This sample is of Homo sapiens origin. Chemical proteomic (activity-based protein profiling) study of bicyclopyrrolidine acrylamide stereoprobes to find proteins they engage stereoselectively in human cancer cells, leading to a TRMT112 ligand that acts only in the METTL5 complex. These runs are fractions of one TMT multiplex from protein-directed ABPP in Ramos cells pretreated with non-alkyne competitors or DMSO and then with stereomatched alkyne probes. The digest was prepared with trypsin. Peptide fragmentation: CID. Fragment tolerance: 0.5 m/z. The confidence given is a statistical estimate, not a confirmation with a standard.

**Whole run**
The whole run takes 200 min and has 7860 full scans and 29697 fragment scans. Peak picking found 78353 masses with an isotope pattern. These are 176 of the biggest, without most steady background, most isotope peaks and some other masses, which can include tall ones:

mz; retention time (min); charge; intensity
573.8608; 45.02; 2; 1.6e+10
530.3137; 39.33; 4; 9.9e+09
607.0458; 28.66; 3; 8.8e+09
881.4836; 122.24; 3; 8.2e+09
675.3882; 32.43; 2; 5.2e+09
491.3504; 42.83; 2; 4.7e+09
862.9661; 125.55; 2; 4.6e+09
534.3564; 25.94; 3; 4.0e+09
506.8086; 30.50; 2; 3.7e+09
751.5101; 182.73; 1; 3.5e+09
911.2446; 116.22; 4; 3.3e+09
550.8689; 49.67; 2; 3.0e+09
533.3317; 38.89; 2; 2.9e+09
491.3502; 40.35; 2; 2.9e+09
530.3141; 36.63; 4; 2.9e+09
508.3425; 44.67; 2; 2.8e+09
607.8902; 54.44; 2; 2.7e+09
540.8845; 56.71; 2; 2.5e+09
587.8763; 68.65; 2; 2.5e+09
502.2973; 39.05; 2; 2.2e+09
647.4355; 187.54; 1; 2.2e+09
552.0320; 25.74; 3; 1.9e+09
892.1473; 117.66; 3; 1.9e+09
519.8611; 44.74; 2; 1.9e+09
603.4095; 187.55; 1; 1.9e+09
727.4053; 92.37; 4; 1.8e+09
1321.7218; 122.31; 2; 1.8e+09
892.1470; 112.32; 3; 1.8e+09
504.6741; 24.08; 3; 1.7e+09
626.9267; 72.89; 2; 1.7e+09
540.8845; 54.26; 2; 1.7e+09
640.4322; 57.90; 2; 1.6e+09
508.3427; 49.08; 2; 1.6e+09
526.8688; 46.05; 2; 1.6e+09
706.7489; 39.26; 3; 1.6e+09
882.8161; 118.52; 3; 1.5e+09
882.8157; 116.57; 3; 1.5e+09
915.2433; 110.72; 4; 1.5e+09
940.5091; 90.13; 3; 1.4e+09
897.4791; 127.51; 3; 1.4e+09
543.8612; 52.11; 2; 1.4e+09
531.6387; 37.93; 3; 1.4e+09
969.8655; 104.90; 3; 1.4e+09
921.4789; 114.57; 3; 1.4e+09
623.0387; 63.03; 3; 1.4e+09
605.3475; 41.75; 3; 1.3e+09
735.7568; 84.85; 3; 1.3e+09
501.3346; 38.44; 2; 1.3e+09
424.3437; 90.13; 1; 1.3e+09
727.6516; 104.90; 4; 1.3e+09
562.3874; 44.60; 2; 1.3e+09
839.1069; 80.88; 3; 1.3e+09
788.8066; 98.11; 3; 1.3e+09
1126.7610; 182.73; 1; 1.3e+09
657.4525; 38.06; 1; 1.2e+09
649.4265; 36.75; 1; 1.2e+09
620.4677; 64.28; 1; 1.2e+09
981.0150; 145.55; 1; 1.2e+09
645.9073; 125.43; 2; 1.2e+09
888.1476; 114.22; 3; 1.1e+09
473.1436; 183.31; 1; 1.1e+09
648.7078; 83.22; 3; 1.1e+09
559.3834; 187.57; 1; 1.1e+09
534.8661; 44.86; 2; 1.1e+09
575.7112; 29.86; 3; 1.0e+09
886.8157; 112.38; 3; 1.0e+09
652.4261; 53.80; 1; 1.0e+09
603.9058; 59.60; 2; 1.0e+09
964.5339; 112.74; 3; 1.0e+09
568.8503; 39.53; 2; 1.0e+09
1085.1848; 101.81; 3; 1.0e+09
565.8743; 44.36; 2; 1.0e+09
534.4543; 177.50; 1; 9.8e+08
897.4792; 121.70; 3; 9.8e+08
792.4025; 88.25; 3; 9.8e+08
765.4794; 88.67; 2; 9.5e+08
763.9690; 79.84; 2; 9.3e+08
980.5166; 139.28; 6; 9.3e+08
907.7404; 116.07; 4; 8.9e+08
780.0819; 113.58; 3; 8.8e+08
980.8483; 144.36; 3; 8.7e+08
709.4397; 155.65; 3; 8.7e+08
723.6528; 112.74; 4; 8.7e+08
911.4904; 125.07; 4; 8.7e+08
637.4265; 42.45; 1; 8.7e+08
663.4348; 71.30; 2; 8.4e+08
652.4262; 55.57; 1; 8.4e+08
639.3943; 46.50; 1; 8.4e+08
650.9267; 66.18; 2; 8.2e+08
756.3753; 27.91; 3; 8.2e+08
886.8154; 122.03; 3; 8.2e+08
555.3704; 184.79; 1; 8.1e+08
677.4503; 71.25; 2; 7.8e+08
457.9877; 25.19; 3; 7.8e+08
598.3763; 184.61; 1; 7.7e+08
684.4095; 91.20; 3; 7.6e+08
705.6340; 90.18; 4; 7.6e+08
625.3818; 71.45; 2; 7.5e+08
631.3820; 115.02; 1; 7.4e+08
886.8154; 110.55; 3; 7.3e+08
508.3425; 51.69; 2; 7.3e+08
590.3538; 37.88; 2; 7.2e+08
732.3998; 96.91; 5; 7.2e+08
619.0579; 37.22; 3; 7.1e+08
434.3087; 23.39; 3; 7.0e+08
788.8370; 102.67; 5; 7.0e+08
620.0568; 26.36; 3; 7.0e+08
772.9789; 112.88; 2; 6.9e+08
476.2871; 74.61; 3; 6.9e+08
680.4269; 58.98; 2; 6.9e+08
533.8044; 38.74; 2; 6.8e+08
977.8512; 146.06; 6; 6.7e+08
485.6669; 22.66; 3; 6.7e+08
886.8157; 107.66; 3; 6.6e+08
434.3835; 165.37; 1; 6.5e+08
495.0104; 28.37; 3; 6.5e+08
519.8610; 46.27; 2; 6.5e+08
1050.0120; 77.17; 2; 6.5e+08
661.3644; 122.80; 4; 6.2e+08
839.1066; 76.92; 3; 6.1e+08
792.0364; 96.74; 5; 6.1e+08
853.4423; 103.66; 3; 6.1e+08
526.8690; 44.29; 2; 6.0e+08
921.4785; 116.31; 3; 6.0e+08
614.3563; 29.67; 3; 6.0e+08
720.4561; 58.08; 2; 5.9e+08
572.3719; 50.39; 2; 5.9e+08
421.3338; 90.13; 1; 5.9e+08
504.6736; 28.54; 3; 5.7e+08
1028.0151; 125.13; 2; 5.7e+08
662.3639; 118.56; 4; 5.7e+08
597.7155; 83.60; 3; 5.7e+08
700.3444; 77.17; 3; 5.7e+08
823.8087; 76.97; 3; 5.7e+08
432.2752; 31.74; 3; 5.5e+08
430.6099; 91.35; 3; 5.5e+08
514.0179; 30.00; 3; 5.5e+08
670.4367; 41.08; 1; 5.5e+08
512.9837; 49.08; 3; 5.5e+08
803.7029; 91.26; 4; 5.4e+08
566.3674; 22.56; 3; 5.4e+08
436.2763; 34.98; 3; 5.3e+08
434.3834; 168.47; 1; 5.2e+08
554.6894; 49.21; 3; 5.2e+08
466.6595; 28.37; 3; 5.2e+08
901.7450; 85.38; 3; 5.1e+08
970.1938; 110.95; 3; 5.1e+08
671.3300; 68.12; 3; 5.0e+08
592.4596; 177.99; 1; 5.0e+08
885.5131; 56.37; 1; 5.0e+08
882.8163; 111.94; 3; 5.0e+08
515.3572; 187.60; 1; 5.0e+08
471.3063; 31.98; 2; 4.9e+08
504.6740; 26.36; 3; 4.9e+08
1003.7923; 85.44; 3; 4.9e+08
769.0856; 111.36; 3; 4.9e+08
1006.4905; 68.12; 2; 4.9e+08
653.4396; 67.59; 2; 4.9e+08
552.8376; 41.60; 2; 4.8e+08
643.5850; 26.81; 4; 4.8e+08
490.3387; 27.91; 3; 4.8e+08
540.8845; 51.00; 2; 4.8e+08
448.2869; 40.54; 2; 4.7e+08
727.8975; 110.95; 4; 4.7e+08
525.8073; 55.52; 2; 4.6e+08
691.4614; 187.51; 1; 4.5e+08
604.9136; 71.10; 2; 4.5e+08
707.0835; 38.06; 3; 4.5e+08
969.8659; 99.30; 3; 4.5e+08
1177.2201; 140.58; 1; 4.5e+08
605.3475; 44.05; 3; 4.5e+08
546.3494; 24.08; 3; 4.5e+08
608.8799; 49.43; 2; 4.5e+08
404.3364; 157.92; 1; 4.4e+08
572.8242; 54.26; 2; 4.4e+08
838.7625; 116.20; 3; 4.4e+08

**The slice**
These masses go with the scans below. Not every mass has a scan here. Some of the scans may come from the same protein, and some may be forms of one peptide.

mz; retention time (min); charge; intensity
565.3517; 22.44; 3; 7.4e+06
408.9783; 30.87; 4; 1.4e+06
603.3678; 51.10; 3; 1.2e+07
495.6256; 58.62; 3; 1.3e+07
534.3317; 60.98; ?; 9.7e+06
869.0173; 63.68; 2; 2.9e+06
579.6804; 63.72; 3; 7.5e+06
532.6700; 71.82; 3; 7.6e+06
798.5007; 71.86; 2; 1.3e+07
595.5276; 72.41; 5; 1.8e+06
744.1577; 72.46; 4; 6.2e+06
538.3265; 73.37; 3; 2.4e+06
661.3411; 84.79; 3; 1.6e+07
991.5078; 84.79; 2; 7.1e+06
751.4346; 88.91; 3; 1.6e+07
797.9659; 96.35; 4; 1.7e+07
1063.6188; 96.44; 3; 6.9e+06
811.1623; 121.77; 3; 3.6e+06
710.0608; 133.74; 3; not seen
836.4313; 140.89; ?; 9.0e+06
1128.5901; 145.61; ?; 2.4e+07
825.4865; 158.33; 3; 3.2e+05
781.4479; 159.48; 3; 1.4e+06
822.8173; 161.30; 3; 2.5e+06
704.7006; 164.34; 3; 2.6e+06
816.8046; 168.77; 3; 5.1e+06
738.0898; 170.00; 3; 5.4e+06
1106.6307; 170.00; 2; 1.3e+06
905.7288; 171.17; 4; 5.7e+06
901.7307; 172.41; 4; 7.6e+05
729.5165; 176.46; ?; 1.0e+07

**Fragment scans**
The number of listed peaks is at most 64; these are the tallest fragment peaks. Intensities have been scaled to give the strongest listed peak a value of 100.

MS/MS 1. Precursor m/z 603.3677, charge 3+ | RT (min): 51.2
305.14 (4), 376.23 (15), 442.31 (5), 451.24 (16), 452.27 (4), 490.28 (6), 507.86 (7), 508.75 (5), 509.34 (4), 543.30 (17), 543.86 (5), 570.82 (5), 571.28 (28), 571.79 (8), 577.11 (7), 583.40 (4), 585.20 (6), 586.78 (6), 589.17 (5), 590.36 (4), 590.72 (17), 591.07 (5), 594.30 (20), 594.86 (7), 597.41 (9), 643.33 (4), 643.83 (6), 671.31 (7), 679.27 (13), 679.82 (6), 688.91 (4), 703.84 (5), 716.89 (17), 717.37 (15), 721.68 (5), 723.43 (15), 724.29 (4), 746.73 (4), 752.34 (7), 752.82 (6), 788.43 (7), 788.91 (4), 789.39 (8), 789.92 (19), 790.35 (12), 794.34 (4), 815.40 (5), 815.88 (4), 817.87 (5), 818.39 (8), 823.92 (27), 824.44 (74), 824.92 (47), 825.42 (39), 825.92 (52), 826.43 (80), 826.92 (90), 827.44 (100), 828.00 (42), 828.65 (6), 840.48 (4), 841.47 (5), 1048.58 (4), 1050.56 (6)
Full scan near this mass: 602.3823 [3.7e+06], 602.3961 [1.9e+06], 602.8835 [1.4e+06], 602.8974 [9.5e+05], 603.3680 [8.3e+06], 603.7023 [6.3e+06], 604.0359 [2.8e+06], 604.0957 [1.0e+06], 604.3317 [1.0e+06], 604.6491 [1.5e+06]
Marked peaks: 376.23 b1; 451.24 y1; 452.27 y1 isotope; 543.30 y4++; 594.30 b3; 597.41 precursor-H2O+++; 643.33 y6++; 679.27 b7++; 716.89 y7++; 723.43 b4; 724.29 b4 isotope; 794.34 b5
Best candidate: [+304.2071]-AFAEAMK[+304.2071]K[+304.2071]
Probability correct: 90%
Competing matches: none close
From: Succinate-semialdehyde dehydrogenase, mitochondrial (ALDH5A1, P51649)

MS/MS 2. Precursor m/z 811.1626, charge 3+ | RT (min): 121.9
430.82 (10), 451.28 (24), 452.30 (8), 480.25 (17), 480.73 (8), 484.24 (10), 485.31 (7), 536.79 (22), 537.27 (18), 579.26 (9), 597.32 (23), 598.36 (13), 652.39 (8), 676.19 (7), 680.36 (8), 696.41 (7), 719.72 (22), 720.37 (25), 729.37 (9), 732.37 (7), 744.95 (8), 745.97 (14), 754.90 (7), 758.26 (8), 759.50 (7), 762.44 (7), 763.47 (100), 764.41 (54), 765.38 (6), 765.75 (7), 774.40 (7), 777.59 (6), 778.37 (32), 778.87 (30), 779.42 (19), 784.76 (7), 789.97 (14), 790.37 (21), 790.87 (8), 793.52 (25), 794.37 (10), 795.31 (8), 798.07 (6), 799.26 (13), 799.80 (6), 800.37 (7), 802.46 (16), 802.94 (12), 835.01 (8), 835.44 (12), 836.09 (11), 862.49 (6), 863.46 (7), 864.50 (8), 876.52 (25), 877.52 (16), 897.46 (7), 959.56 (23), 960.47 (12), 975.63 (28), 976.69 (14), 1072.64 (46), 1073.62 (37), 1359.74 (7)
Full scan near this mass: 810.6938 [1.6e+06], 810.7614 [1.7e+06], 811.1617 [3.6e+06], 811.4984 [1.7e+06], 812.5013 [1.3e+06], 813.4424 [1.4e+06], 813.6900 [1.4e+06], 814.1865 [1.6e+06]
Marked peaks: 451.28 y1; 452.30 y1 isotope; 579.26 y2; 680.36 y10++; 729.37 b12++; 763.47 y4; 764.41 y4 isotope; 777.59 y12-H2O++; 778.37 b13++; 835.01 b14++; 876.52 y5; 877.52 y5 isotope; 959.56 b7; 960.47 b7 isotope; 975.63 y6; 976.69 y6 isotope; 1072.64 b8; 1073.62 b8 isotope; 1359.74 y10
Best candidate: [+304.2071]-AQTALAVIPSSIVLPSQK[+304.2071]
Probability correct: 99%
Competing matches: none close
From: RING finger protein 37 (UBOX5, O94941)

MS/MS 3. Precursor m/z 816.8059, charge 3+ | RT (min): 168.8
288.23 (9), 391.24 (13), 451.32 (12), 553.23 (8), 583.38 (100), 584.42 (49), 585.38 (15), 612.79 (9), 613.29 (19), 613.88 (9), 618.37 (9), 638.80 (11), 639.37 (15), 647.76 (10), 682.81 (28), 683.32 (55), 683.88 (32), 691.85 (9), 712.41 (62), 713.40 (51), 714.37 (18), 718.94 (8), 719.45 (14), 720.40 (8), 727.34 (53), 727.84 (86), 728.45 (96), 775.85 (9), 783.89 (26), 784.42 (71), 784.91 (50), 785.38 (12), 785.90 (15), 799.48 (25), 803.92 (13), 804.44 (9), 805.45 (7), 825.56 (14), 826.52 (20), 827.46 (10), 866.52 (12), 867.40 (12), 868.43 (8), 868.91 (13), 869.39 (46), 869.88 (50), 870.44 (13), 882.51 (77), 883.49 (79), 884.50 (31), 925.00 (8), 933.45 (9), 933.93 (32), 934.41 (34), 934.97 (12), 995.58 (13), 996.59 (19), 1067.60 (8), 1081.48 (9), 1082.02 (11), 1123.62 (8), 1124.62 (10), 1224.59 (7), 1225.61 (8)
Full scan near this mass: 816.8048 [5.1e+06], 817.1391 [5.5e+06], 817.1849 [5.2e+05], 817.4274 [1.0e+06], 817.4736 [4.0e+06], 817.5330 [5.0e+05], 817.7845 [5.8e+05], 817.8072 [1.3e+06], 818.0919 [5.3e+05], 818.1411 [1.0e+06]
Marked peaks: 288.23 y2; 583.38 y5; 584.42 y5 isotope; 612.79 y12++ or b9++; 618.37 b3; 682.81 b11-H2O++; 691.85 b11++; 712.41 y6; 719.45 b4; 720.40 b4 isotope; 727.84 b12++; 784.42 b13++; 825.56 y7; 866.52 b5; 869.39 b15++; 882.51 y8; 933.93 b16++; 995.58 y9; 1081.48 b19++; 1123.62 b8
Best candidate: [+304.2071]-VDVTFGSLTSAALGLEPVVLR
Probability correct: 99%
Competing matches: none close
From: HAUS augmin-like complex subunit 5 (HAUS5, O94927)

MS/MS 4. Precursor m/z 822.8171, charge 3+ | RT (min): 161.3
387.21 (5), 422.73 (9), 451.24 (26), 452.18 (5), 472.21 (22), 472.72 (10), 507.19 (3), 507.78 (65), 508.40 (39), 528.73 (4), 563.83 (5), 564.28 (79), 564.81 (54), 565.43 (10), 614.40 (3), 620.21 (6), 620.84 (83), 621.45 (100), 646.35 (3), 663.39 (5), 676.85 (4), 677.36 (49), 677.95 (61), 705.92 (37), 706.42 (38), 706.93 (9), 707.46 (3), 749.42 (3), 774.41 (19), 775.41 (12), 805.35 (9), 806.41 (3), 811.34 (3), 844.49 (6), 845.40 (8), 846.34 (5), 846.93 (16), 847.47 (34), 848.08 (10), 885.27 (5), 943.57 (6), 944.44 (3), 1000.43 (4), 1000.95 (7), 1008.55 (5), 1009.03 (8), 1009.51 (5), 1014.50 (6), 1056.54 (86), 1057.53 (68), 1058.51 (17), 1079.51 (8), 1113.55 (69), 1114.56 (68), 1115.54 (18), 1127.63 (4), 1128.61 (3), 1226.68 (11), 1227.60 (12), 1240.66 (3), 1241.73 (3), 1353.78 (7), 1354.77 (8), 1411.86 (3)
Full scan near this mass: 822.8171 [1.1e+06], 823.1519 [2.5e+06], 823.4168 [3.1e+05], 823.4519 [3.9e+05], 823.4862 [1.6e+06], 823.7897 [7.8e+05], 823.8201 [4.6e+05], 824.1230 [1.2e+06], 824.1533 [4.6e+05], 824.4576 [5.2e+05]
Marked peaks: 422.73 b7++; 451.24 y3; 452.18 y3 isotope; 472.21 b8++; 507.78 b9++; 528.73 y9++; 564.28 y4; 620.84 b11++; 677.36 y5; 706.42 b13++; 774.41 y6; 775.41 y6 isotope; 844.49 b7; 845.40 y7; 846.34 y7 isotope; 846.93 b16++; 943.57 b8; 944.44 b8 isotope; 1009.03 b19++; 1014.50 b9; 1056.54 y9; 1057.53 y9 isotope; 1113.55 y10; 1127.63 b10; 1128.61 b10 isotope; 1226.68 y11; 1240.66 b11; 1353.78 b12
Best candidate: [+304.2071]-PTGGVGAVALLIGPNAPLIFER
Probability correct: 99%
Competing matches: none close
From: Hydroxymethylglutaryl-CoA synthase, cytoplasmic (HMGCS1, Q01581)

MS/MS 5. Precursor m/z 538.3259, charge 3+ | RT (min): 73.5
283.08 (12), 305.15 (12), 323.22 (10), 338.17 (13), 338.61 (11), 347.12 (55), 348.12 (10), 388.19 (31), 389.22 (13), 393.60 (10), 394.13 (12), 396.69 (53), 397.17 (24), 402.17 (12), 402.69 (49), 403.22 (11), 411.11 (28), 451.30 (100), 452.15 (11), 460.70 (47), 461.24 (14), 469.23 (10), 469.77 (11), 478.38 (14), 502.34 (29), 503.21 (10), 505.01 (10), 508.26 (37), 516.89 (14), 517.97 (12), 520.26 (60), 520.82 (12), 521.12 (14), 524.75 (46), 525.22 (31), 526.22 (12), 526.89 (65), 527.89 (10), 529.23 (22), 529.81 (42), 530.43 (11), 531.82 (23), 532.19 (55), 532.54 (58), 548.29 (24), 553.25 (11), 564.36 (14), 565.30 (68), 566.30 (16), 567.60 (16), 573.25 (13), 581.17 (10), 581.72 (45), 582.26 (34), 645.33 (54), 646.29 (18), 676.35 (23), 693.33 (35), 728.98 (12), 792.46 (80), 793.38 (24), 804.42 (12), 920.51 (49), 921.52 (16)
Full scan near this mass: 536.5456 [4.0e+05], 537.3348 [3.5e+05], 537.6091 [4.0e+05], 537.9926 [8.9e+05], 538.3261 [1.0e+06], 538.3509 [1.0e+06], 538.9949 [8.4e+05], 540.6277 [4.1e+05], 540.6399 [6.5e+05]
Marked peaks: 347.12 y3++; 396.69 b4++; 411.11 y4++; 451.30 y1; 452.15 y1 isotope; 460.70 b5++; 524.75 b6++; 532.54 precursor-H2O+++; 548.29 y2-NH3; 565.30 y2; 566.30 y2 isotope; 581.72 b7++; 645.33 b3; 646.29 b3 isotope; 676.35 y3-NH3; 693.33 y3; 792.46 b4; 793.38 b4 isotope; 804.42 y4-NH3; 920.51 b5; 921.52 b5 isotope
Best candidate: [+304.2071]-INLFQQNK[+304.2071]
Probability correct: 99%
Competing matches: none close
From: DNA excision repair protein ERCC-6-like (ERCC6L, Q2NKX8)

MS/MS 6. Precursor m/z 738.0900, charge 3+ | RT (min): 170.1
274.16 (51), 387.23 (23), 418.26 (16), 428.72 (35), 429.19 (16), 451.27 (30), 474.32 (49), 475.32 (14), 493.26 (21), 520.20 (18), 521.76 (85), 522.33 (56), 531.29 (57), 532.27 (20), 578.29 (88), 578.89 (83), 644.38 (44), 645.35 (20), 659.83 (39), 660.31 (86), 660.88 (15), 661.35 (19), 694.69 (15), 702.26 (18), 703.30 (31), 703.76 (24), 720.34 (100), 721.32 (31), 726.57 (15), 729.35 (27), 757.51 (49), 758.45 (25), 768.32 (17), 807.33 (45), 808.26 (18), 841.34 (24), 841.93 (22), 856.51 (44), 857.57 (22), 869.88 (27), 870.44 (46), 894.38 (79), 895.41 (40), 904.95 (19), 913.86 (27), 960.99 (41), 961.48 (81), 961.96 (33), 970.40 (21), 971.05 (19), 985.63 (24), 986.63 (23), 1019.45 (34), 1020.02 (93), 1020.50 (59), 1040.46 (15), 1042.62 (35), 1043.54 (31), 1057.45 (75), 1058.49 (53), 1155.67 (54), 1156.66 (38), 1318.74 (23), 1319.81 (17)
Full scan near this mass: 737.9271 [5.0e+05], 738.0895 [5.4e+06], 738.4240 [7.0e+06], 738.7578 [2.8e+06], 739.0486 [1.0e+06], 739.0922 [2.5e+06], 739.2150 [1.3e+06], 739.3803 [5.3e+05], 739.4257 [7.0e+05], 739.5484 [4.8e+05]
Marked peaks: 274.16 y2; 387.23 y3; 418.26 b1; 474.32 y4; 475.32 y4 isotope; 493.26 b6++; 520.20 y9-H2O++; 531.29 y5 or b2; 578.29 b8++; 644.38 b3; 645.35 b3 isotope; 659.83 b9++; 660.31 y6; 703.30 b10++; 757.51 b4; 758.45 b4 isotope; 807.33 y7; 808.26 y7 isotope; 841.34 y15++ or b12++; 856.51 b5; 857.57 b5 isotope; 870.44 b13++; 894.38 y8; 895.41 y8 isotope; 913.86 b14++; 960.99 b15-H2O++; 970.40 b15++; 985.63 b6; 1020.02 b16++; 1040.46 y9-NH3; 1042.62 b7; 1057.45 y9; 1058.49 y9 isotope; 1155.67 b8; 1156.66 b8 isotope; 1318.74 b9; 1319.81 b9 isotope
Best candidate: [+304.2071]-ILILVEGIYSM[+15.9949]EGSIVR
Probability correct: 99%
Competing matches: none close
From: Serine palmitoyltransferase 2 (SPTLC2, O15270)

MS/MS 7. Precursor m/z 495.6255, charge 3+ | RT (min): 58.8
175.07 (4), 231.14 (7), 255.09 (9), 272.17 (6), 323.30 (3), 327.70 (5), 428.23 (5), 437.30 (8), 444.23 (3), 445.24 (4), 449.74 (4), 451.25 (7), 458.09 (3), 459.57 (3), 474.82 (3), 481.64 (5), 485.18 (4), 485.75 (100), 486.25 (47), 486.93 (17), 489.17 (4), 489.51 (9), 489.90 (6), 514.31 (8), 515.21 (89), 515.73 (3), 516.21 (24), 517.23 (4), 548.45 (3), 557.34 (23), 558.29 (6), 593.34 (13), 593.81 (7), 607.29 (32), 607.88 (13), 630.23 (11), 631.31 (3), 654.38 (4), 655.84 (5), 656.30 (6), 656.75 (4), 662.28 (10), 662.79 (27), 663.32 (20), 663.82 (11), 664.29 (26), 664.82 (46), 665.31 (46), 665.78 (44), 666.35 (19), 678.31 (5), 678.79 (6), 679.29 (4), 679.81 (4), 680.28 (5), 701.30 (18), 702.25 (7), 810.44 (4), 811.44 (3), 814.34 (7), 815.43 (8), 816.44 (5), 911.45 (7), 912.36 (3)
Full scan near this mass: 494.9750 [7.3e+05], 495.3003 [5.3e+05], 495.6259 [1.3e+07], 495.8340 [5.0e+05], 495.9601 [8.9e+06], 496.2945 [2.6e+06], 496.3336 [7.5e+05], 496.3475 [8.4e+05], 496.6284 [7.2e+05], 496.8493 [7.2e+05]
Marked peaks: 175.07 y1; 255.09 y2-NH3; 272.17 y2; 428.23 b5++; 458.09 y3; 485.75 b6++; 514.31 b7++; 515.21 y4; 557.34 b2-NH3; 558.29 b2-NH3 isotope; 607.29 b8++; 630.23 y5; 631.31 y5 isotope; 654.38 b3-NH3; 655.84 b9++; 701.30 y6; 702.25 y6 isotope; 814.34 y7; 911.45 y8; 912.36 y8 isotope
Best candidate: [+304.2071]-RLPLADGWPR
Probability correct: 99%
Competing matches: none close
From: Isoform 2 of Myocyte-specific enhancer factor 2B (MEF2B, Q02080-2)

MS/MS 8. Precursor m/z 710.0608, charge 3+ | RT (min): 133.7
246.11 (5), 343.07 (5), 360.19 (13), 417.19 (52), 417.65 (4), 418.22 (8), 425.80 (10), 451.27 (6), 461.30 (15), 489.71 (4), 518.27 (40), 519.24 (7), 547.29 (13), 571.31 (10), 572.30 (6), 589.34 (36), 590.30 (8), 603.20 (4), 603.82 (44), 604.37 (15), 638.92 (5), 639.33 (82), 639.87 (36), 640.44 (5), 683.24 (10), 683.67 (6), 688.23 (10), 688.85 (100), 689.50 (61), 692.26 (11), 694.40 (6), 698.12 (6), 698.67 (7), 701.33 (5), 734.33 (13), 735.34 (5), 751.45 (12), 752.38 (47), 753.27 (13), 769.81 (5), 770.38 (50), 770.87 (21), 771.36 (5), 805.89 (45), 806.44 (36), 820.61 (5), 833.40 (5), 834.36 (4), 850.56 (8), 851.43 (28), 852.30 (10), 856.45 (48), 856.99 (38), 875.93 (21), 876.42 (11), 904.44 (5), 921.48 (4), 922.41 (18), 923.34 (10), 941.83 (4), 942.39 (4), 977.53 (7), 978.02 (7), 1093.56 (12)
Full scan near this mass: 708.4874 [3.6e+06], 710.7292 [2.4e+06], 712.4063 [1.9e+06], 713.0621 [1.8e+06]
Marked peaks: 246.11 y2; 360.19 y3; 417.19 y4; 425.80 b5++; 518.27 y5; 519.24 y5 isotope; 547.29 b8++; 571.31 y6-H2O; 589.34 y6; 590.30 y6 isotope; 603.82 b9++; 639.33 b10++; 688.85 b11++; 689.50 y14++; 734.33 y7-H2O; 751.45 b4; 752.38 y7; 753.27 y7 isotope; 770.38 b12++; 805.89 b13++; 833.40 y8-H2O; 850.56 b5; 851.43 y8; 852.30 y8 isotope; 856.45 b14++; 875.93 b15-H2O++; 921.48 b6; 922.41 y9; 923.34 y9 isotope; 977.53 b17++; 1093.56 b8
Best candidate: [+304.2071]-YALVVAGDIAVYATGNAR
Probability correct: 99%
Competing matches: none close
From: Hydroxymethylglutaryl-CoA synthase, cytoplasmic (HMGCS1, Q01581)

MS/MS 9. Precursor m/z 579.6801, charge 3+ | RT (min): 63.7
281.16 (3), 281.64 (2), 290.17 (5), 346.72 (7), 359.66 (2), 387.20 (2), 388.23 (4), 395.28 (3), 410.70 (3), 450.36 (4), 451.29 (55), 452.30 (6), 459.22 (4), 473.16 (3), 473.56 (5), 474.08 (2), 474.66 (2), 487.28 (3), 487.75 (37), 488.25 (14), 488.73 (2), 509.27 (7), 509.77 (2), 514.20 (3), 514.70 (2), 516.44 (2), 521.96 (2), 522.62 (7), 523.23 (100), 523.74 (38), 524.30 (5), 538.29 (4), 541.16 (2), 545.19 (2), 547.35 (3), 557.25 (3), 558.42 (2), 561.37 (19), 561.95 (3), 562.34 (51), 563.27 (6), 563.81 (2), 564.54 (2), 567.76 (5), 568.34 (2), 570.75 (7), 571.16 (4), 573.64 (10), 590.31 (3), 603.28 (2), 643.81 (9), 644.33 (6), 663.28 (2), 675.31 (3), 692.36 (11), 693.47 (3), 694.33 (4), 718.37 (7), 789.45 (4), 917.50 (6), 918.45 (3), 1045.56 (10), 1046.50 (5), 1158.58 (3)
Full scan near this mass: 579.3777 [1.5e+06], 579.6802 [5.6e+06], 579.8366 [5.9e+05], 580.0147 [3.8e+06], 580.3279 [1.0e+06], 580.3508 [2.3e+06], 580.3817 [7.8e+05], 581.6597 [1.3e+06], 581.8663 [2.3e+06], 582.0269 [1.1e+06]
Marked peaks: 290.17 y2++; 346.72 y3++; 410.70 y5++; 451.29 y1; 452.30 y1 isotope; 459.22 b5++; 487.75 b6++; 523.23 b7++; 561.37 y2-H2O; 562.34 a2; 573.64 precursor-H2O+++; 590.31 b2; 643.81 b9++; 692.36 y3; 693.47 y3 isotope; 718.37 b3; 789.45 b4; 917.50 b5; 918.45 b5 isotope; 1045.56 b7; 1046.50 b7 isotope; 1158.58 b8
Best candidate: [+304.2071]-WVQAQGALQK[+304.2071]
Probability correct: 99%
Competing matches: none close
From: HAUS augmin-like complex subunit 5 (HAUS5, O94927)

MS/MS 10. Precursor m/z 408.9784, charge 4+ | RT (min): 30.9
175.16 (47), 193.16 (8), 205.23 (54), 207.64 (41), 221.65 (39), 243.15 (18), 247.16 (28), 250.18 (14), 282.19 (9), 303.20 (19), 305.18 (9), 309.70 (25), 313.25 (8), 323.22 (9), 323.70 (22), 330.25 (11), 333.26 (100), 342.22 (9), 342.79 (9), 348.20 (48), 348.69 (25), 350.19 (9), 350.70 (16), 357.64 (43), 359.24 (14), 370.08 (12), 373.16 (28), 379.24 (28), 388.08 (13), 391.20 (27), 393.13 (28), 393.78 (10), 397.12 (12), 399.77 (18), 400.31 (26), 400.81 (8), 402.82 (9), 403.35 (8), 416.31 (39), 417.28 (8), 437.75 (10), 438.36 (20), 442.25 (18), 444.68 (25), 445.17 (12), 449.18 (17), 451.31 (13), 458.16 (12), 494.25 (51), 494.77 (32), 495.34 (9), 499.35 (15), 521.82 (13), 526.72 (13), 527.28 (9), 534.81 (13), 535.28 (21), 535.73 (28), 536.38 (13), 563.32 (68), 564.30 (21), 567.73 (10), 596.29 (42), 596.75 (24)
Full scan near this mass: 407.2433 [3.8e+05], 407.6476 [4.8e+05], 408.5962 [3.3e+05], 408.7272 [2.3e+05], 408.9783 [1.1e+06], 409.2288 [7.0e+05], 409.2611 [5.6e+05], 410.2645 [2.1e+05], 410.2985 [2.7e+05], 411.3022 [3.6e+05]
Marked peaks: 175.16 y1; 221.65 b1++; 303.20 y2; 350.70 y5++; 357.64 b7+++; 416.31 y3; 417.28 y3 isotope; 442.25 b1; 494.25 y8++; 499.35 b2; 563.32 y4; 564.30 y4 isotope; 596.29 y10++
Best candidate: [+304.2071]-HGFVSTHFLQR
Probability correct: 99%
Competing matches: none close
From: Nuclear receptor coactivator 3 (NCOA3, Q9Y6Q9)

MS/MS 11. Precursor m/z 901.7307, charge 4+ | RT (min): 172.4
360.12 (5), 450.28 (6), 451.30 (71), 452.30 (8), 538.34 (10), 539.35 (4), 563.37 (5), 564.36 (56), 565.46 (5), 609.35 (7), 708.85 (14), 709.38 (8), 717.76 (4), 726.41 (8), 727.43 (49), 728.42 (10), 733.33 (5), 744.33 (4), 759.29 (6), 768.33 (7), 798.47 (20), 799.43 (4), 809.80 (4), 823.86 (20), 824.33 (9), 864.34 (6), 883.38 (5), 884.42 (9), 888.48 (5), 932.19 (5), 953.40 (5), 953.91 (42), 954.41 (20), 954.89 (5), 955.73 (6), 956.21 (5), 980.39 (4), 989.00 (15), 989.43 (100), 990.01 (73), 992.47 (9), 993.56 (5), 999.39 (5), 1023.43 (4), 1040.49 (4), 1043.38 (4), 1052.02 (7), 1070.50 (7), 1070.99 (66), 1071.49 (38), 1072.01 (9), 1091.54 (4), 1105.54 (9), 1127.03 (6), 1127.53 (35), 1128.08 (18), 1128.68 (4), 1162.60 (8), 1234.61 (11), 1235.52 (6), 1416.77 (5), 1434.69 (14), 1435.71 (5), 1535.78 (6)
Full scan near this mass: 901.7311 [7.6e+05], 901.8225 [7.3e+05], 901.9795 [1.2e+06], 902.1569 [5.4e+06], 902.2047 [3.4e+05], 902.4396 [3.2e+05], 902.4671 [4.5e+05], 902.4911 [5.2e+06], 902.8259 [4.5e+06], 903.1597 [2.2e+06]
Marked peaks: 451.30 y1; 452.30 y1 isotope; 538.34 y2; 539.35 y2 isotope; 609.35 y3; 726.41 y12++; 733.33 b4-H2O; 864.34 b5; 932.19 b15-H2O++; 1043.38 y18++; 1162.60 b9; 1434.69 y12-NH3; 1435.71 y12-NH3 isotope
Best candidate: [+304.2071]-VSMELGGLAPFIVFDSANVDQAVAGAMASK[+304.2071]
Probability correct: 90%
Competing matches: none close
From: Succinate-semialdehyde dehydrogenase, mitochondrial (ALDH5A1, P51649)

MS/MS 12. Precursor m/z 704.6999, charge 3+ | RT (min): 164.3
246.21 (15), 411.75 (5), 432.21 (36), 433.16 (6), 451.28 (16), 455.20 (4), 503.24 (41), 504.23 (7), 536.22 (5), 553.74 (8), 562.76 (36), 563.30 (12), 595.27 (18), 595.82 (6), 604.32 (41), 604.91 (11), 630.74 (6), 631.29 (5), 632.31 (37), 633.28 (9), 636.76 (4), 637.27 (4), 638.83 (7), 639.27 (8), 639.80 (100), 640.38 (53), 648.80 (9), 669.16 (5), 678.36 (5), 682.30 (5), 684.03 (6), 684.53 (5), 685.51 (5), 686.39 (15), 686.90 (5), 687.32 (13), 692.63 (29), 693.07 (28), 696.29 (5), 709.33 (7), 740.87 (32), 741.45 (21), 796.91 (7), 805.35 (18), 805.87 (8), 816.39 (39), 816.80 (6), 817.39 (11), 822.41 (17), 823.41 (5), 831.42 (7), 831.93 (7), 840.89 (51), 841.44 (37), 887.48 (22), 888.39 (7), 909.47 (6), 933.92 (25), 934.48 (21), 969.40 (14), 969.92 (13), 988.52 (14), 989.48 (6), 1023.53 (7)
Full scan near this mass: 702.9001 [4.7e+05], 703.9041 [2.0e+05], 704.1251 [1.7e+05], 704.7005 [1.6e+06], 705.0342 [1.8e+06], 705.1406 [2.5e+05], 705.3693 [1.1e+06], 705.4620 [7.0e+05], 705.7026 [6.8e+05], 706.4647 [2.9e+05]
Marked peaks: 246.21 y2; 432.21 y3; 433.16 y3 isotope; 503.24 y4; 504.23 y4 isotope; 553.74 b8-H2O++; 562.76 b8++; 604.32 b9-H2O++; 632.31 y5; 633.28 y5 isotope; 639.80 b10-H2O++; 648.80 b10++; 686.39 y6-NH3; 709.33 b4; 740.87 b12++; 805.35 b13++; 816.39 y7; 822.41 b5; 823.41 b5 isotope; 831.93 b14-H2O++; 840.89 b14++; 887.48 y8; 888.39 y8 isotope; 909.47 b6; 933.92 b15++; 969.40 b16++; 988.52 y9; 989.48 y9 isotope; 1023.53 b7
Best candidate: [+304.2071]-AVCMLSNTTAIAEAWAR
Probability correct: 99%
Competing matches: none close
From: Tubulin alpha-1B chain (TUBA1B, P68363) (or a close relative)

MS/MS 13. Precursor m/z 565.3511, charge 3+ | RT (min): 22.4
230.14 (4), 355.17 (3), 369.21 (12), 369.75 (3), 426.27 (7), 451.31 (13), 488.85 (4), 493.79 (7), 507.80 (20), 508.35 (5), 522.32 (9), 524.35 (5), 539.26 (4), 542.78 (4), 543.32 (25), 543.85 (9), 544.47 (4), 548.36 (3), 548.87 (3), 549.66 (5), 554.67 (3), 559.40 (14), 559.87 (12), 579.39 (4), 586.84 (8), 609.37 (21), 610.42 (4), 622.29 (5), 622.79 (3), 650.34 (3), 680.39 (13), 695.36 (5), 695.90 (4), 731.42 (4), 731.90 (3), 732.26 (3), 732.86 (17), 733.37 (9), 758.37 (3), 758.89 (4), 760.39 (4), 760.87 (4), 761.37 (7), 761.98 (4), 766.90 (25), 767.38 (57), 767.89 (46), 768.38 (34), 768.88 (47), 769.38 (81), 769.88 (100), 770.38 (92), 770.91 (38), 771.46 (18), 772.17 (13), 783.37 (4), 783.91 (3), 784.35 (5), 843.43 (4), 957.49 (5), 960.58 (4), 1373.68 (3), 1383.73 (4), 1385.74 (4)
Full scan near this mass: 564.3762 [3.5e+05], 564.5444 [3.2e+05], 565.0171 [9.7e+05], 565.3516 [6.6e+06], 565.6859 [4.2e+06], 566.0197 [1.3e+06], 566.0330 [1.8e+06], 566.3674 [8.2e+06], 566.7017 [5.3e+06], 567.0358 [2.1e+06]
Marked peaks: 369.21 b1++; 426.27 b2++; 451.31 y1; 507.80 b3++; 522.32 y2; 543.32 b4++; 559.40 precursor-H2O+++; 586.84 b5++; 609.37 y3; 610.42 y3 isotope; 622.29 b6++; 680.39 y4; 843.43 y5; 957.49 y6
Best candidate: [+304.2071]-K[+304.2071]NYASAK[+304.2071]
Probability correct: 90%
Competing matches: none close
From: Nucleolar protein 58 (NOP58, Q9Y2X3)

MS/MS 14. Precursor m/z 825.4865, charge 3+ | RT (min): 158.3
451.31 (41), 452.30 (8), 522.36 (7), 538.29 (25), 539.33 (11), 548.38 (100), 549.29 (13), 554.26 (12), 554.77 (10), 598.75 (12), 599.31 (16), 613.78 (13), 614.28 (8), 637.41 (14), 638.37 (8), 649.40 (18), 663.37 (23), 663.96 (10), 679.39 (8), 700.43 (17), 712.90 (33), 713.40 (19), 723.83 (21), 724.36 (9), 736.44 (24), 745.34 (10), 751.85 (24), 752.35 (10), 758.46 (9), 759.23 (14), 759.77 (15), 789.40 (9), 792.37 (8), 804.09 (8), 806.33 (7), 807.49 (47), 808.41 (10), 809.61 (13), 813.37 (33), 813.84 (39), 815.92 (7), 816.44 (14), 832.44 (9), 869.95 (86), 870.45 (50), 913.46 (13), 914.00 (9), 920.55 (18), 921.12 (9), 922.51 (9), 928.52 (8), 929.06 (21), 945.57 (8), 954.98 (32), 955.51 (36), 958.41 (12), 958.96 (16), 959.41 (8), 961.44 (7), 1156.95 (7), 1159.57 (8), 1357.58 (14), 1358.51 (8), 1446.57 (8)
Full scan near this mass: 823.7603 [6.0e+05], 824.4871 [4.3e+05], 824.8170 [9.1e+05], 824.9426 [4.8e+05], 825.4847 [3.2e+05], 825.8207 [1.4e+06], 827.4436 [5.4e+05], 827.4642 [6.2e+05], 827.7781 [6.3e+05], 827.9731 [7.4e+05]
Marked peaks: 451.31 y1; 452.30 y1 isotope; 548.38 y2; 549.29 y2 isotope; 613.78 b9++; 649.40 y3; 663.37 b10++; 712.90 b11++; 736.44 y4; 832.44 b5; 869.95 b13++; 913.46 b14++; 922.51 y5; 954.98 b15-H2O++
Best candidate: [+304.2071]-EGLEVPLIAVVQWSTPK[+304.2071]
Probability correct: 90%
Competing matches: none close
From: Trafficking protein particle complex subunit 14 (TRAPPC14, Q8WVR3)

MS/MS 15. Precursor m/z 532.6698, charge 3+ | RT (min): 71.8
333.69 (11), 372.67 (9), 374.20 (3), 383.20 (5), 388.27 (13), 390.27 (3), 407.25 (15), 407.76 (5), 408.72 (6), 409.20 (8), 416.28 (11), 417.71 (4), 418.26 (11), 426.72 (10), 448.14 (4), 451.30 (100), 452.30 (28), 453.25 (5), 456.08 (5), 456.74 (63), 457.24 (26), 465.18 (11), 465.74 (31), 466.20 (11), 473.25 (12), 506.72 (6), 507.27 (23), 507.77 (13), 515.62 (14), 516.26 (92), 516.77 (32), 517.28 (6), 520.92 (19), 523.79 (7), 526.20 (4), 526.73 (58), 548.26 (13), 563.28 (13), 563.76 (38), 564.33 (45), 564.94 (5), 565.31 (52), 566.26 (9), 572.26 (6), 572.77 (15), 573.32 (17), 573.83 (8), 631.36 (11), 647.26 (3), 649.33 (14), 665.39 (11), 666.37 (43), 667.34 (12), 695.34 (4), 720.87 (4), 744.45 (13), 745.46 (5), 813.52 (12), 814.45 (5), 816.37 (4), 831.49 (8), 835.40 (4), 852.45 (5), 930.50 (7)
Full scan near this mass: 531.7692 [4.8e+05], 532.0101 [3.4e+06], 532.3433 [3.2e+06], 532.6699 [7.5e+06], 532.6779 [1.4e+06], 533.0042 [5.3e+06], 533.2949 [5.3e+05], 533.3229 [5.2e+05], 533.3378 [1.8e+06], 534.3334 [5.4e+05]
Marked peaks: 333.69 y3++; 372.67 b4++; 383.20 y4++; 407.25 b5-H2O++; 416.28 b5++; 426.72 y5++; 451.30 y1; 452.30 y1 isotope; 456.74 b6-H2O++; 465.74 b6++; 507.27 b7-H2O++; 516.26 b7++; 526.73 precursor-H2O+++; 548.26 y2-NH3; 564.33 b8-H2O++; 565.31 y2; 566.26 y2 isotope; 573.32 b8++; 631.36 b3; 649.33 y3-NH3; 666.37 y3; 667.34 y3 isotope; 744.45 b4; 745.46 b4 isotope; 813.52 b5-H2O; 814.45 b5-H2O isotope; 831.49 b5; 852.45 y5; 930.50 b6
Best candidate: [+304.2071]-VNIISVTNK[+304.2071]
Probability correct: 99%
Competing matches: none close
From: Eukaryotic translation initiation factor 2A (EIF2A, Q9BY44)

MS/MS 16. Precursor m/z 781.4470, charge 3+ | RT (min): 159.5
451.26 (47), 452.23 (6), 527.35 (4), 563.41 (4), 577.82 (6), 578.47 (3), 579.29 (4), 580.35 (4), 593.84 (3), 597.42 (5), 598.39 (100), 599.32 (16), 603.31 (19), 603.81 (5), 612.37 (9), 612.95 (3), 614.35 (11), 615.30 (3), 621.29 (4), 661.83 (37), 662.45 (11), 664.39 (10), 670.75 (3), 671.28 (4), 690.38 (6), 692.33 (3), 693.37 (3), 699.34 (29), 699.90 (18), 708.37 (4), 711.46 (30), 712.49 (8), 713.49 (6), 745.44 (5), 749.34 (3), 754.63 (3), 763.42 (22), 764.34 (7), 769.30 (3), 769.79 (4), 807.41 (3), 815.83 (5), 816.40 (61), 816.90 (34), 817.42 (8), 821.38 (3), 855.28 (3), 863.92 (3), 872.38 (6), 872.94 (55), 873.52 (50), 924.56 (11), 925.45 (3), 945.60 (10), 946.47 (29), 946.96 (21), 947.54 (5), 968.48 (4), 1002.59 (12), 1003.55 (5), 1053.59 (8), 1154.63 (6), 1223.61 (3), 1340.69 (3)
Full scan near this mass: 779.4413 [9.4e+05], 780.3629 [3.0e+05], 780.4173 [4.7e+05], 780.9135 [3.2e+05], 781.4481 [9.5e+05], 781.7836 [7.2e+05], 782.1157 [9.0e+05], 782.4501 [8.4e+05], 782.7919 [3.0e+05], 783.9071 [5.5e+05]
Marked peaks: 451.26 y1; 577.82 b7++; 598.39 y2; 599.32 y2 isotope; 612.37 b8-H2O++; 621.29 b8++; 661.83 b9-H2O++; 664.39 b3; 690.38 b10-H2O++; 699.34 b10++; 711.46 y3; 712.49 y3 isotope; 807.41 b12-H2O++; 816.40 b12++; 863.92 b13-H2O++; 872.94 b13++; 924.56 b5; 925.45 b5 isotope; 945.60 y5; 946.96 b14++; 1002.59 y6; 1003.55 y6 isotope; 1053.59 b6; 1154.63 b7; 1340.69 b9
Best candidate: [+304.2071]-M[+15.9949]LVLFETSVGYAIFK[+304.2071]
Probability correct: 99%
Competing matches: none close
From: Nucleolar protein 58 (NOP58, Q9Y2X3)

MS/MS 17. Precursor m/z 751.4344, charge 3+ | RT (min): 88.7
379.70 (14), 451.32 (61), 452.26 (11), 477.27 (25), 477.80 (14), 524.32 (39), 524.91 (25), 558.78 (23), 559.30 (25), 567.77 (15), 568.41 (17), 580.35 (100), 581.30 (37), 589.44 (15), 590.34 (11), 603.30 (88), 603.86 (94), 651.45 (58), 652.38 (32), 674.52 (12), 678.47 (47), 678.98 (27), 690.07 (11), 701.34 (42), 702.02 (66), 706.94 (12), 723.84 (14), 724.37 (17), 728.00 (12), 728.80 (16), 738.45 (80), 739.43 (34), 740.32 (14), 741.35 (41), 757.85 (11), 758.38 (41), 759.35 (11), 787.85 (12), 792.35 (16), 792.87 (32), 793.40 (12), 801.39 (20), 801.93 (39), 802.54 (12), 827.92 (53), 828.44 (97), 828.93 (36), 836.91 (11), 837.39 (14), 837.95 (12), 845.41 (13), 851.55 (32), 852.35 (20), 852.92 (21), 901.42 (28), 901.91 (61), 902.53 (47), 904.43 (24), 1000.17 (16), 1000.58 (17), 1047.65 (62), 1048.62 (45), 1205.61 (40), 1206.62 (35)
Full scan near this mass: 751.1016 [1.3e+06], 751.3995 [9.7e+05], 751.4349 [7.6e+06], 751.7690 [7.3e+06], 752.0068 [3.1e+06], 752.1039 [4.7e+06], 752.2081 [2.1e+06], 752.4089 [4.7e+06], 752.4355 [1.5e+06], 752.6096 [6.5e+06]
Marked peaks: 451.32 y1; 452.26 y1 isotope; 524.32 y7++; 558.78 b7-H2O++; 567.77 b7++; 580.35 y2; 581.30 y2 isotope; 589.44 b2; 603.30 b8++; 651.45 y3; 652.38 y3 isotope; 701.34 b10++; 738.45 y4; 739.43 y4 isotope; 758.38 b11++; 801.93 b12++; 836.91 b13++; 851.55 y5; 852.35 y5 isotope; 901.91 b14++; 1047.65 y7; 1048.62 y7 isotope; 1205.61 b8; 1206.62 b8 isotope
Best candidate: [+304.2071]-HFPLATYAPVISAEK[+304.2071]
Probability correct: 99%
Competing matches: none close
From: Tubulin alpha-1B chain (TUBA1B, P68363) (or a close relative)

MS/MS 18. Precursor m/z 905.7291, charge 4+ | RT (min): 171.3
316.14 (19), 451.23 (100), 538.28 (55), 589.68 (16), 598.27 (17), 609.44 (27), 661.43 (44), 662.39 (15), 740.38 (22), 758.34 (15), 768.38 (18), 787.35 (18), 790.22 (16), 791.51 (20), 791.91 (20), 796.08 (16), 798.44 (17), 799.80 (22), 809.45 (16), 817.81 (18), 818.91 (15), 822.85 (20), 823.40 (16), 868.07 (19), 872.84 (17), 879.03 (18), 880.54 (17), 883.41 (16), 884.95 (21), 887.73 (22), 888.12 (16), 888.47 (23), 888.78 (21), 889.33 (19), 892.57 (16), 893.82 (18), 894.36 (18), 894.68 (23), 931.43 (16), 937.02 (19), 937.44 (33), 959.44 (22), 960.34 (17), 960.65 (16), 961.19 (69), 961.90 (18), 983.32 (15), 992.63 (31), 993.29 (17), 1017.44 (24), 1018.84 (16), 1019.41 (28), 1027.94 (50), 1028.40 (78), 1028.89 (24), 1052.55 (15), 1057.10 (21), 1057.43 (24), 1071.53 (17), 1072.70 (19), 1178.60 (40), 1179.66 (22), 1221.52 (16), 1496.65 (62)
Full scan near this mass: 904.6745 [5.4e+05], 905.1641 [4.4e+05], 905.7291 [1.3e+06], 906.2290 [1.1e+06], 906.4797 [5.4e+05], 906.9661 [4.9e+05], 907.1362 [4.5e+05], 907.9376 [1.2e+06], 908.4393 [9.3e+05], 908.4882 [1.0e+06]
Compared with scan 11, the neutral mass is about 15.99 Da heavier. Shared peaks include scan 11's y1, y2 and y3. Moved by the same mass: scan 11's b5 to 880.54, b9 to 1178.60.
Marked peaks: 451.23 y1; 538.28 y2; 609.44 y3; 740.38 y4; 880.54 b5; 937.44 b6; 992.63 b16++; 1028.40 b17++; 1178.60 b9; 1179.66 b9 isotope; 1221.52 y21++
Best candidate: [+304.2071]-VSM[+15.9949]ELGGLAPFIVFDSANVDQAVAGAMASK[+304.2071]
Probability correct: 90%
Competing matches: none close
From: Succinate-semialdehyde dehydrogenase, mitochondrial (ALDH5A1, P51649)

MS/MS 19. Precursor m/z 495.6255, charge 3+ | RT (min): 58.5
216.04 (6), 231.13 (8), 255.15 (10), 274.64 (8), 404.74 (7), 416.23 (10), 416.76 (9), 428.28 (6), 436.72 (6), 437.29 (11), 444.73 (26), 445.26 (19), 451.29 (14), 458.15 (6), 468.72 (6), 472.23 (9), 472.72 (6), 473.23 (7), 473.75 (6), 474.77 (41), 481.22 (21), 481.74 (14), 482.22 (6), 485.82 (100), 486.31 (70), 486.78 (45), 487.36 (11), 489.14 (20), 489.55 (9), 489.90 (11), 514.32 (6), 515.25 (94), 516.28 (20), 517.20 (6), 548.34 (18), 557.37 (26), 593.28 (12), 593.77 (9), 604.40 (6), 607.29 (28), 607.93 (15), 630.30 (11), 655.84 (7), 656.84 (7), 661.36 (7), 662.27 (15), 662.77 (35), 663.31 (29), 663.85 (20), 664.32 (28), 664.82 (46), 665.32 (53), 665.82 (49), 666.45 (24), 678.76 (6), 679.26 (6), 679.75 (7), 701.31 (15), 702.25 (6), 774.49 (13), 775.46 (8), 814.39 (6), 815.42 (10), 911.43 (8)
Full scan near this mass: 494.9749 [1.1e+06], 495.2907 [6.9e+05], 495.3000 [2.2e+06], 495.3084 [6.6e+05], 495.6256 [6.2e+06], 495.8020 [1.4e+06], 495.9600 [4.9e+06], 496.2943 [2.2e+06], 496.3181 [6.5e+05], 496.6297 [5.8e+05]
Same precursor as scan 7 and at about the same time. Recurring here: that scan's b8++, b9++, y3, y4, y5, y6, y7 and y8.
Marked peaks: 231.13 b1++; 255.15 y2-NH3; 428.28 b5++; 458.15 y3; 485.82 b6++; 514.32 b7++; 515.25 y4; 516.28 y4 isotope; 557.37 b2-NH3; 607.29 b8++; 630.30 y5; 655.84 b9++; 701.31 y6; 702.25 y6 isotope; 814.39 y7; 911.43 y8
Best candidate: [+304.2071]-RLPLADGWPR
Probability correct: 99%
Competing matches: none close
From: Isoform 2 of Myocyte-specific enhancer factor 2B (MEF2B, Q02080-2)

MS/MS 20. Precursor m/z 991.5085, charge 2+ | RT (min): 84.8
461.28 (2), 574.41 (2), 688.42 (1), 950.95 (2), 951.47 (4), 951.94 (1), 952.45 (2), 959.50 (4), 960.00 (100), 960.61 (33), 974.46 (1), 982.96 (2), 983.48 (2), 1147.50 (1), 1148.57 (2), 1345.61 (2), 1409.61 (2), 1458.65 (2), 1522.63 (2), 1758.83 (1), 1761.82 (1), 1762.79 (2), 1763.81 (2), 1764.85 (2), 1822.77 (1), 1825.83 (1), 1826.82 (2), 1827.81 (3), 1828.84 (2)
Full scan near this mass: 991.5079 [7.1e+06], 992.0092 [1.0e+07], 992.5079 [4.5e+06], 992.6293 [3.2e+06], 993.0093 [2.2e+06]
Marked peaks: 461.28 b2; 951.47 a7; 983.48 precursor-NH3++
Best candidate: [+304.2071]-GVINM[+15.9949]GSYNYLGFAR
Probability correct: 90%
Competing matches: none close
From: Serine palmitoyltransferase 2 (SPTLC2, O15270)

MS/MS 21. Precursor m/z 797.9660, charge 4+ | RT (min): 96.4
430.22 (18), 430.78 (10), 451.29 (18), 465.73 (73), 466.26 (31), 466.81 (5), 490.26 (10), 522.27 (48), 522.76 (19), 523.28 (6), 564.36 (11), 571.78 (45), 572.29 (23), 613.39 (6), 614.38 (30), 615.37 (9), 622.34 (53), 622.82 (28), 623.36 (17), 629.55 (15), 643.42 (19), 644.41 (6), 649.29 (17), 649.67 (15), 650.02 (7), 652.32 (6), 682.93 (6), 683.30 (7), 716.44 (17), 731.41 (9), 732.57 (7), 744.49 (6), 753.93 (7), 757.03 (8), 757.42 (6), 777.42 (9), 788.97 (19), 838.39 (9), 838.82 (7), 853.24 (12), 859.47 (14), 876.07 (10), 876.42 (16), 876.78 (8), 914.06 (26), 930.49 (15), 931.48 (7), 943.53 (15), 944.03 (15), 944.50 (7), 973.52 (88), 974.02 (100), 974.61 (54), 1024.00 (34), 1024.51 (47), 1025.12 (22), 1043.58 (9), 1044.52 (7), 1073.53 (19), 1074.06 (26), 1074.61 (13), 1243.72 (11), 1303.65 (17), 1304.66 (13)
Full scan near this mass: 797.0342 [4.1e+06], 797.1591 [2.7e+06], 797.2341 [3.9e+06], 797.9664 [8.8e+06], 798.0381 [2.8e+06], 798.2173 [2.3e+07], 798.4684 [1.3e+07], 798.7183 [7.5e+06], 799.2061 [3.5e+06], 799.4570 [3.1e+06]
Marked peaks: 451.29 y1; 465.73 b6++; 490.26 b2; 522.27 b7++; 571.78 b8++; 614.38 y2; 615.37 y2 isotope; 622.34 b9++; 649.67 y11+++; 652.32 y8++; 683.30 y12+++; 731.41 b4; 753.93 y14+++; 777.42 y3; 859.47 b5; 930.49 b6; 931.48 b6 isotope; 944.03 b12++; 974.02 y11++; 1024.51 y12++; 1043.58 b7; 1044.52 b7 isotope; 1074.06 y13++; 1243.72 b9; 1303.65 y8; 1304.66 y8 isotope
Best candidate: [+304.2071]-ANLQQAIVTPLK[+304.2071]PVDNTYYK[+304.2071]
Probability correct: 99%
Competing matches: none close
From: Targeting protein for Xklp2 (TPX2, Q9ULW0)

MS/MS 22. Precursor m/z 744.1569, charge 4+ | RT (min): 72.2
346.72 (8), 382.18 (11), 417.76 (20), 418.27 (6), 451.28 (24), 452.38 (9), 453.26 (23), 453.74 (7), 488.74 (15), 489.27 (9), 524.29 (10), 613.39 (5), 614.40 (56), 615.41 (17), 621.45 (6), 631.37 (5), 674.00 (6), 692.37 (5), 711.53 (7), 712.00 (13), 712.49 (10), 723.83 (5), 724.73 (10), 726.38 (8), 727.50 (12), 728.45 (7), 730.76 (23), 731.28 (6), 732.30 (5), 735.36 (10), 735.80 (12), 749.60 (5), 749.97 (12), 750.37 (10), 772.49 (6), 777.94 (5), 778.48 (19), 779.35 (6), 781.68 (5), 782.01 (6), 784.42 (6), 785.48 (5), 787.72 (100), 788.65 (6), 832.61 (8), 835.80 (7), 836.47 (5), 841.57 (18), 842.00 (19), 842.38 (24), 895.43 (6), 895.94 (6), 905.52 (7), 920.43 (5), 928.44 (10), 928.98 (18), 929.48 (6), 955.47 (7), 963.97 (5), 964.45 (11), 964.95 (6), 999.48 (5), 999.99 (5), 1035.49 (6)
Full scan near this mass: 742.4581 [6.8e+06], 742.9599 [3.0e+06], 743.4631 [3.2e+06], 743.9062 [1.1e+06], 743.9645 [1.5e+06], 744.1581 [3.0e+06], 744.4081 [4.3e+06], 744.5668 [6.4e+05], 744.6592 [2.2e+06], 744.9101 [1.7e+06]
Marked peaks: 451.28 y1 or a2; 614.40 y2; 615.41 y2 isotope; 621.45 b4; 692.37 b5; 712.00 b20+++; 727.50 y3; 728.45 y3 isotope; 730.76 b21+++; 749.97 b22+++; 784.42 y4; 787.72 b23+++; 832.61 y23+++; 841.57 y5; 842.00 b24+++; 905.52 b8; 928.98 y14++; 964.45 y15++; 999.48 y16++
Best candidate: [+304.2071]-SSAAAAAAAAAGQIHHVTQNGGLYK[+304.2071]
Probability correct: 99%
Competing matches: none close
From: Serine palmitoyltransferase 2 (SPTLC2, O15270)

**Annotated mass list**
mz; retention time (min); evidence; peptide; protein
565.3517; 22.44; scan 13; [+304.2071]-K[+304.2071]NYASAK[+304.2071]; NOP58
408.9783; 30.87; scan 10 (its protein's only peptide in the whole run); [+304.2071]-HGFVSTHFLQR; NCOA3 (rests on one peptide)
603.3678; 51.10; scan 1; [+304.2071]-AFAEAMK[+304.2071]K[+304.2071]; ALDH5A1
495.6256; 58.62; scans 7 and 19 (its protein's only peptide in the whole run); [+304.2071]-RLPLADGWPR; MEF2B (rests on one peptide)
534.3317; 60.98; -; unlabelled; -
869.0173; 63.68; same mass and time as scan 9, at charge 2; [+304.2071]-WVQAQGALQK[+304.2071]; HAUS5
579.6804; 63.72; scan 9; [+304.2071]-WVQAQGALQK[+304.2071]; HAUS5
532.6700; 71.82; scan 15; [+304.2071]-VNIISVTNK[+304.2071]; EIF2A
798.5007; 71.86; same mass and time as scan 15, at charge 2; [+304.2071]-VNIISVTNK[+304.2071]; EIF2A
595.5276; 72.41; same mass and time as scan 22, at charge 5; [+304.2071]-SSAAAAAAAAAGQIHHVTQNGGLYK[+304.2071]; SPTLC2
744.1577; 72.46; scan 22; [+304.2071]-SSAAAAAAAAAGQIHHVTQNGGLYK[+304.2071]; SPTLC2
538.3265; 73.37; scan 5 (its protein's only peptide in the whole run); [+304.2071]-INLFQQNK[+304.2071]; ERCC6L (rests on one peptide)
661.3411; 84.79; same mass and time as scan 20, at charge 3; [+304.2071]-GVINM[+15.9949]GSYNYLGFAR; SPTLC2
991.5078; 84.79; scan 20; [+304.2071]-GVINM[+15.9949]GSYNYLGFAR; SPTLC2
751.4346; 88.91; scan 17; [+304.2071]-HFPLATYAPVISAEK[+304.2071]; TUBA1B (or a close relative)
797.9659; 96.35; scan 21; [+304.2071]-ANLQQAIVTPLK[+304.2071]PVDNTYYK[+304.2071]; TPX2
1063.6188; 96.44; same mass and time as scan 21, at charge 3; [+304.2071]-ANLQQAIVTPLK[+304.2071]PVDNTYYK[+304.2071]; TPX2
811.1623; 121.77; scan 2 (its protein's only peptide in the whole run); [+304.2071]-AQTALAVIPSSIVLPSQK[+304.2071]; UBOX5 (rests on one peptide)
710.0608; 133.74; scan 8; [+304.2071]-YALVVAGDIAVYATGNAR; HMGCS1
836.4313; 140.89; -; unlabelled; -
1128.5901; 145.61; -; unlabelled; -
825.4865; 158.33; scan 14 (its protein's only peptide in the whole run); [+304.2071]-EGLEVPLIAVVQWSTPK[+304.2071]; TRAPPC14 (rests on one peptide)
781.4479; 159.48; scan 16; [+304.2071]-M[+15.9949]LVLFETSVGYAIFK[+304.2071]; NOP58
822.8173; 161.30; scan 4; [+304.2071]-PTGGVGAVALLIGPNAPLIFER; HMGCS1
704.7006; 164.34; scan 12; [+304.2071]-AVCMLSNTTAIAEAWAR; TUBA1B (or a close relative)
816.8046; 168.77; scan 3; [+304.2071]-VDVTFGSLTSAALGLEPVVLR; HAUS5
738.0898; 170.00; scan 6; [+304.2071]-ILILVEGIYSM[+15.9949]EGSIVR; SPTLC2
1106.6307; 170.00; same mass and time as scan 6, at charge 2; [+304.2071]-ILILVEGIYSM[+15.9949]EGSIVR; SPTLC2
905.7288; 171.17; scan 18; [+304.2071]-VSM[+15.9949]ELGGLAPFIVFDSANVDQAVAGAMASK[+304.2071]; ALDH5A1
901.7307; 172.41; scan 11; [+304.2071]-VSMELGGLAPFIVFDSANVDQAVAGAMASK[+304.2071]; ALDH5A1
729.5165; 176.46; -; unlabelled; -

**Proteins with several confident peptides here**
- Scans 1, 11 and 18: 2 peptides of Succinate-semialdehyde dehydrogenase, mitochondrial (ALDH5A1, P51649). These scans cover residues 303-332 and 359-366 of its 535 residues.
- Scans 3 and 9: 2 peptides of HAUS augmin-like complex subunit 5 (HAUS5, O94927). These scans cover residues 166-186 and 621-630 of its 633 residues.
- Scans 4 and 8: 2 peptides of Hydroxymethylglutaryl-CoA synthase, cytoplasmic (HMGCS1, Q01581). These scans cover residues 152-191 of its 520 residues.
- Scans 6, 20 and 22: 3 peptides of Serine palmitoyltransferase 2 (SPTLC2, O15270). These scans cover residues 32-56, 169-183 and 310-326 of its 562 residues.
- Scans 12 and 17: 2 peptides of Tubulin alpha-1B chain (TUBA1B, P68363). These scans cover residues 266-280 and 374-390 of its 451 residues. Each could also come from a close relative.
- Scans 13 and 16: 2 peptides of Nucleolar protein 58 (NOP58, Q9Y2X3). These scans cover residues 1-15 and 215-221 of its 529 residues.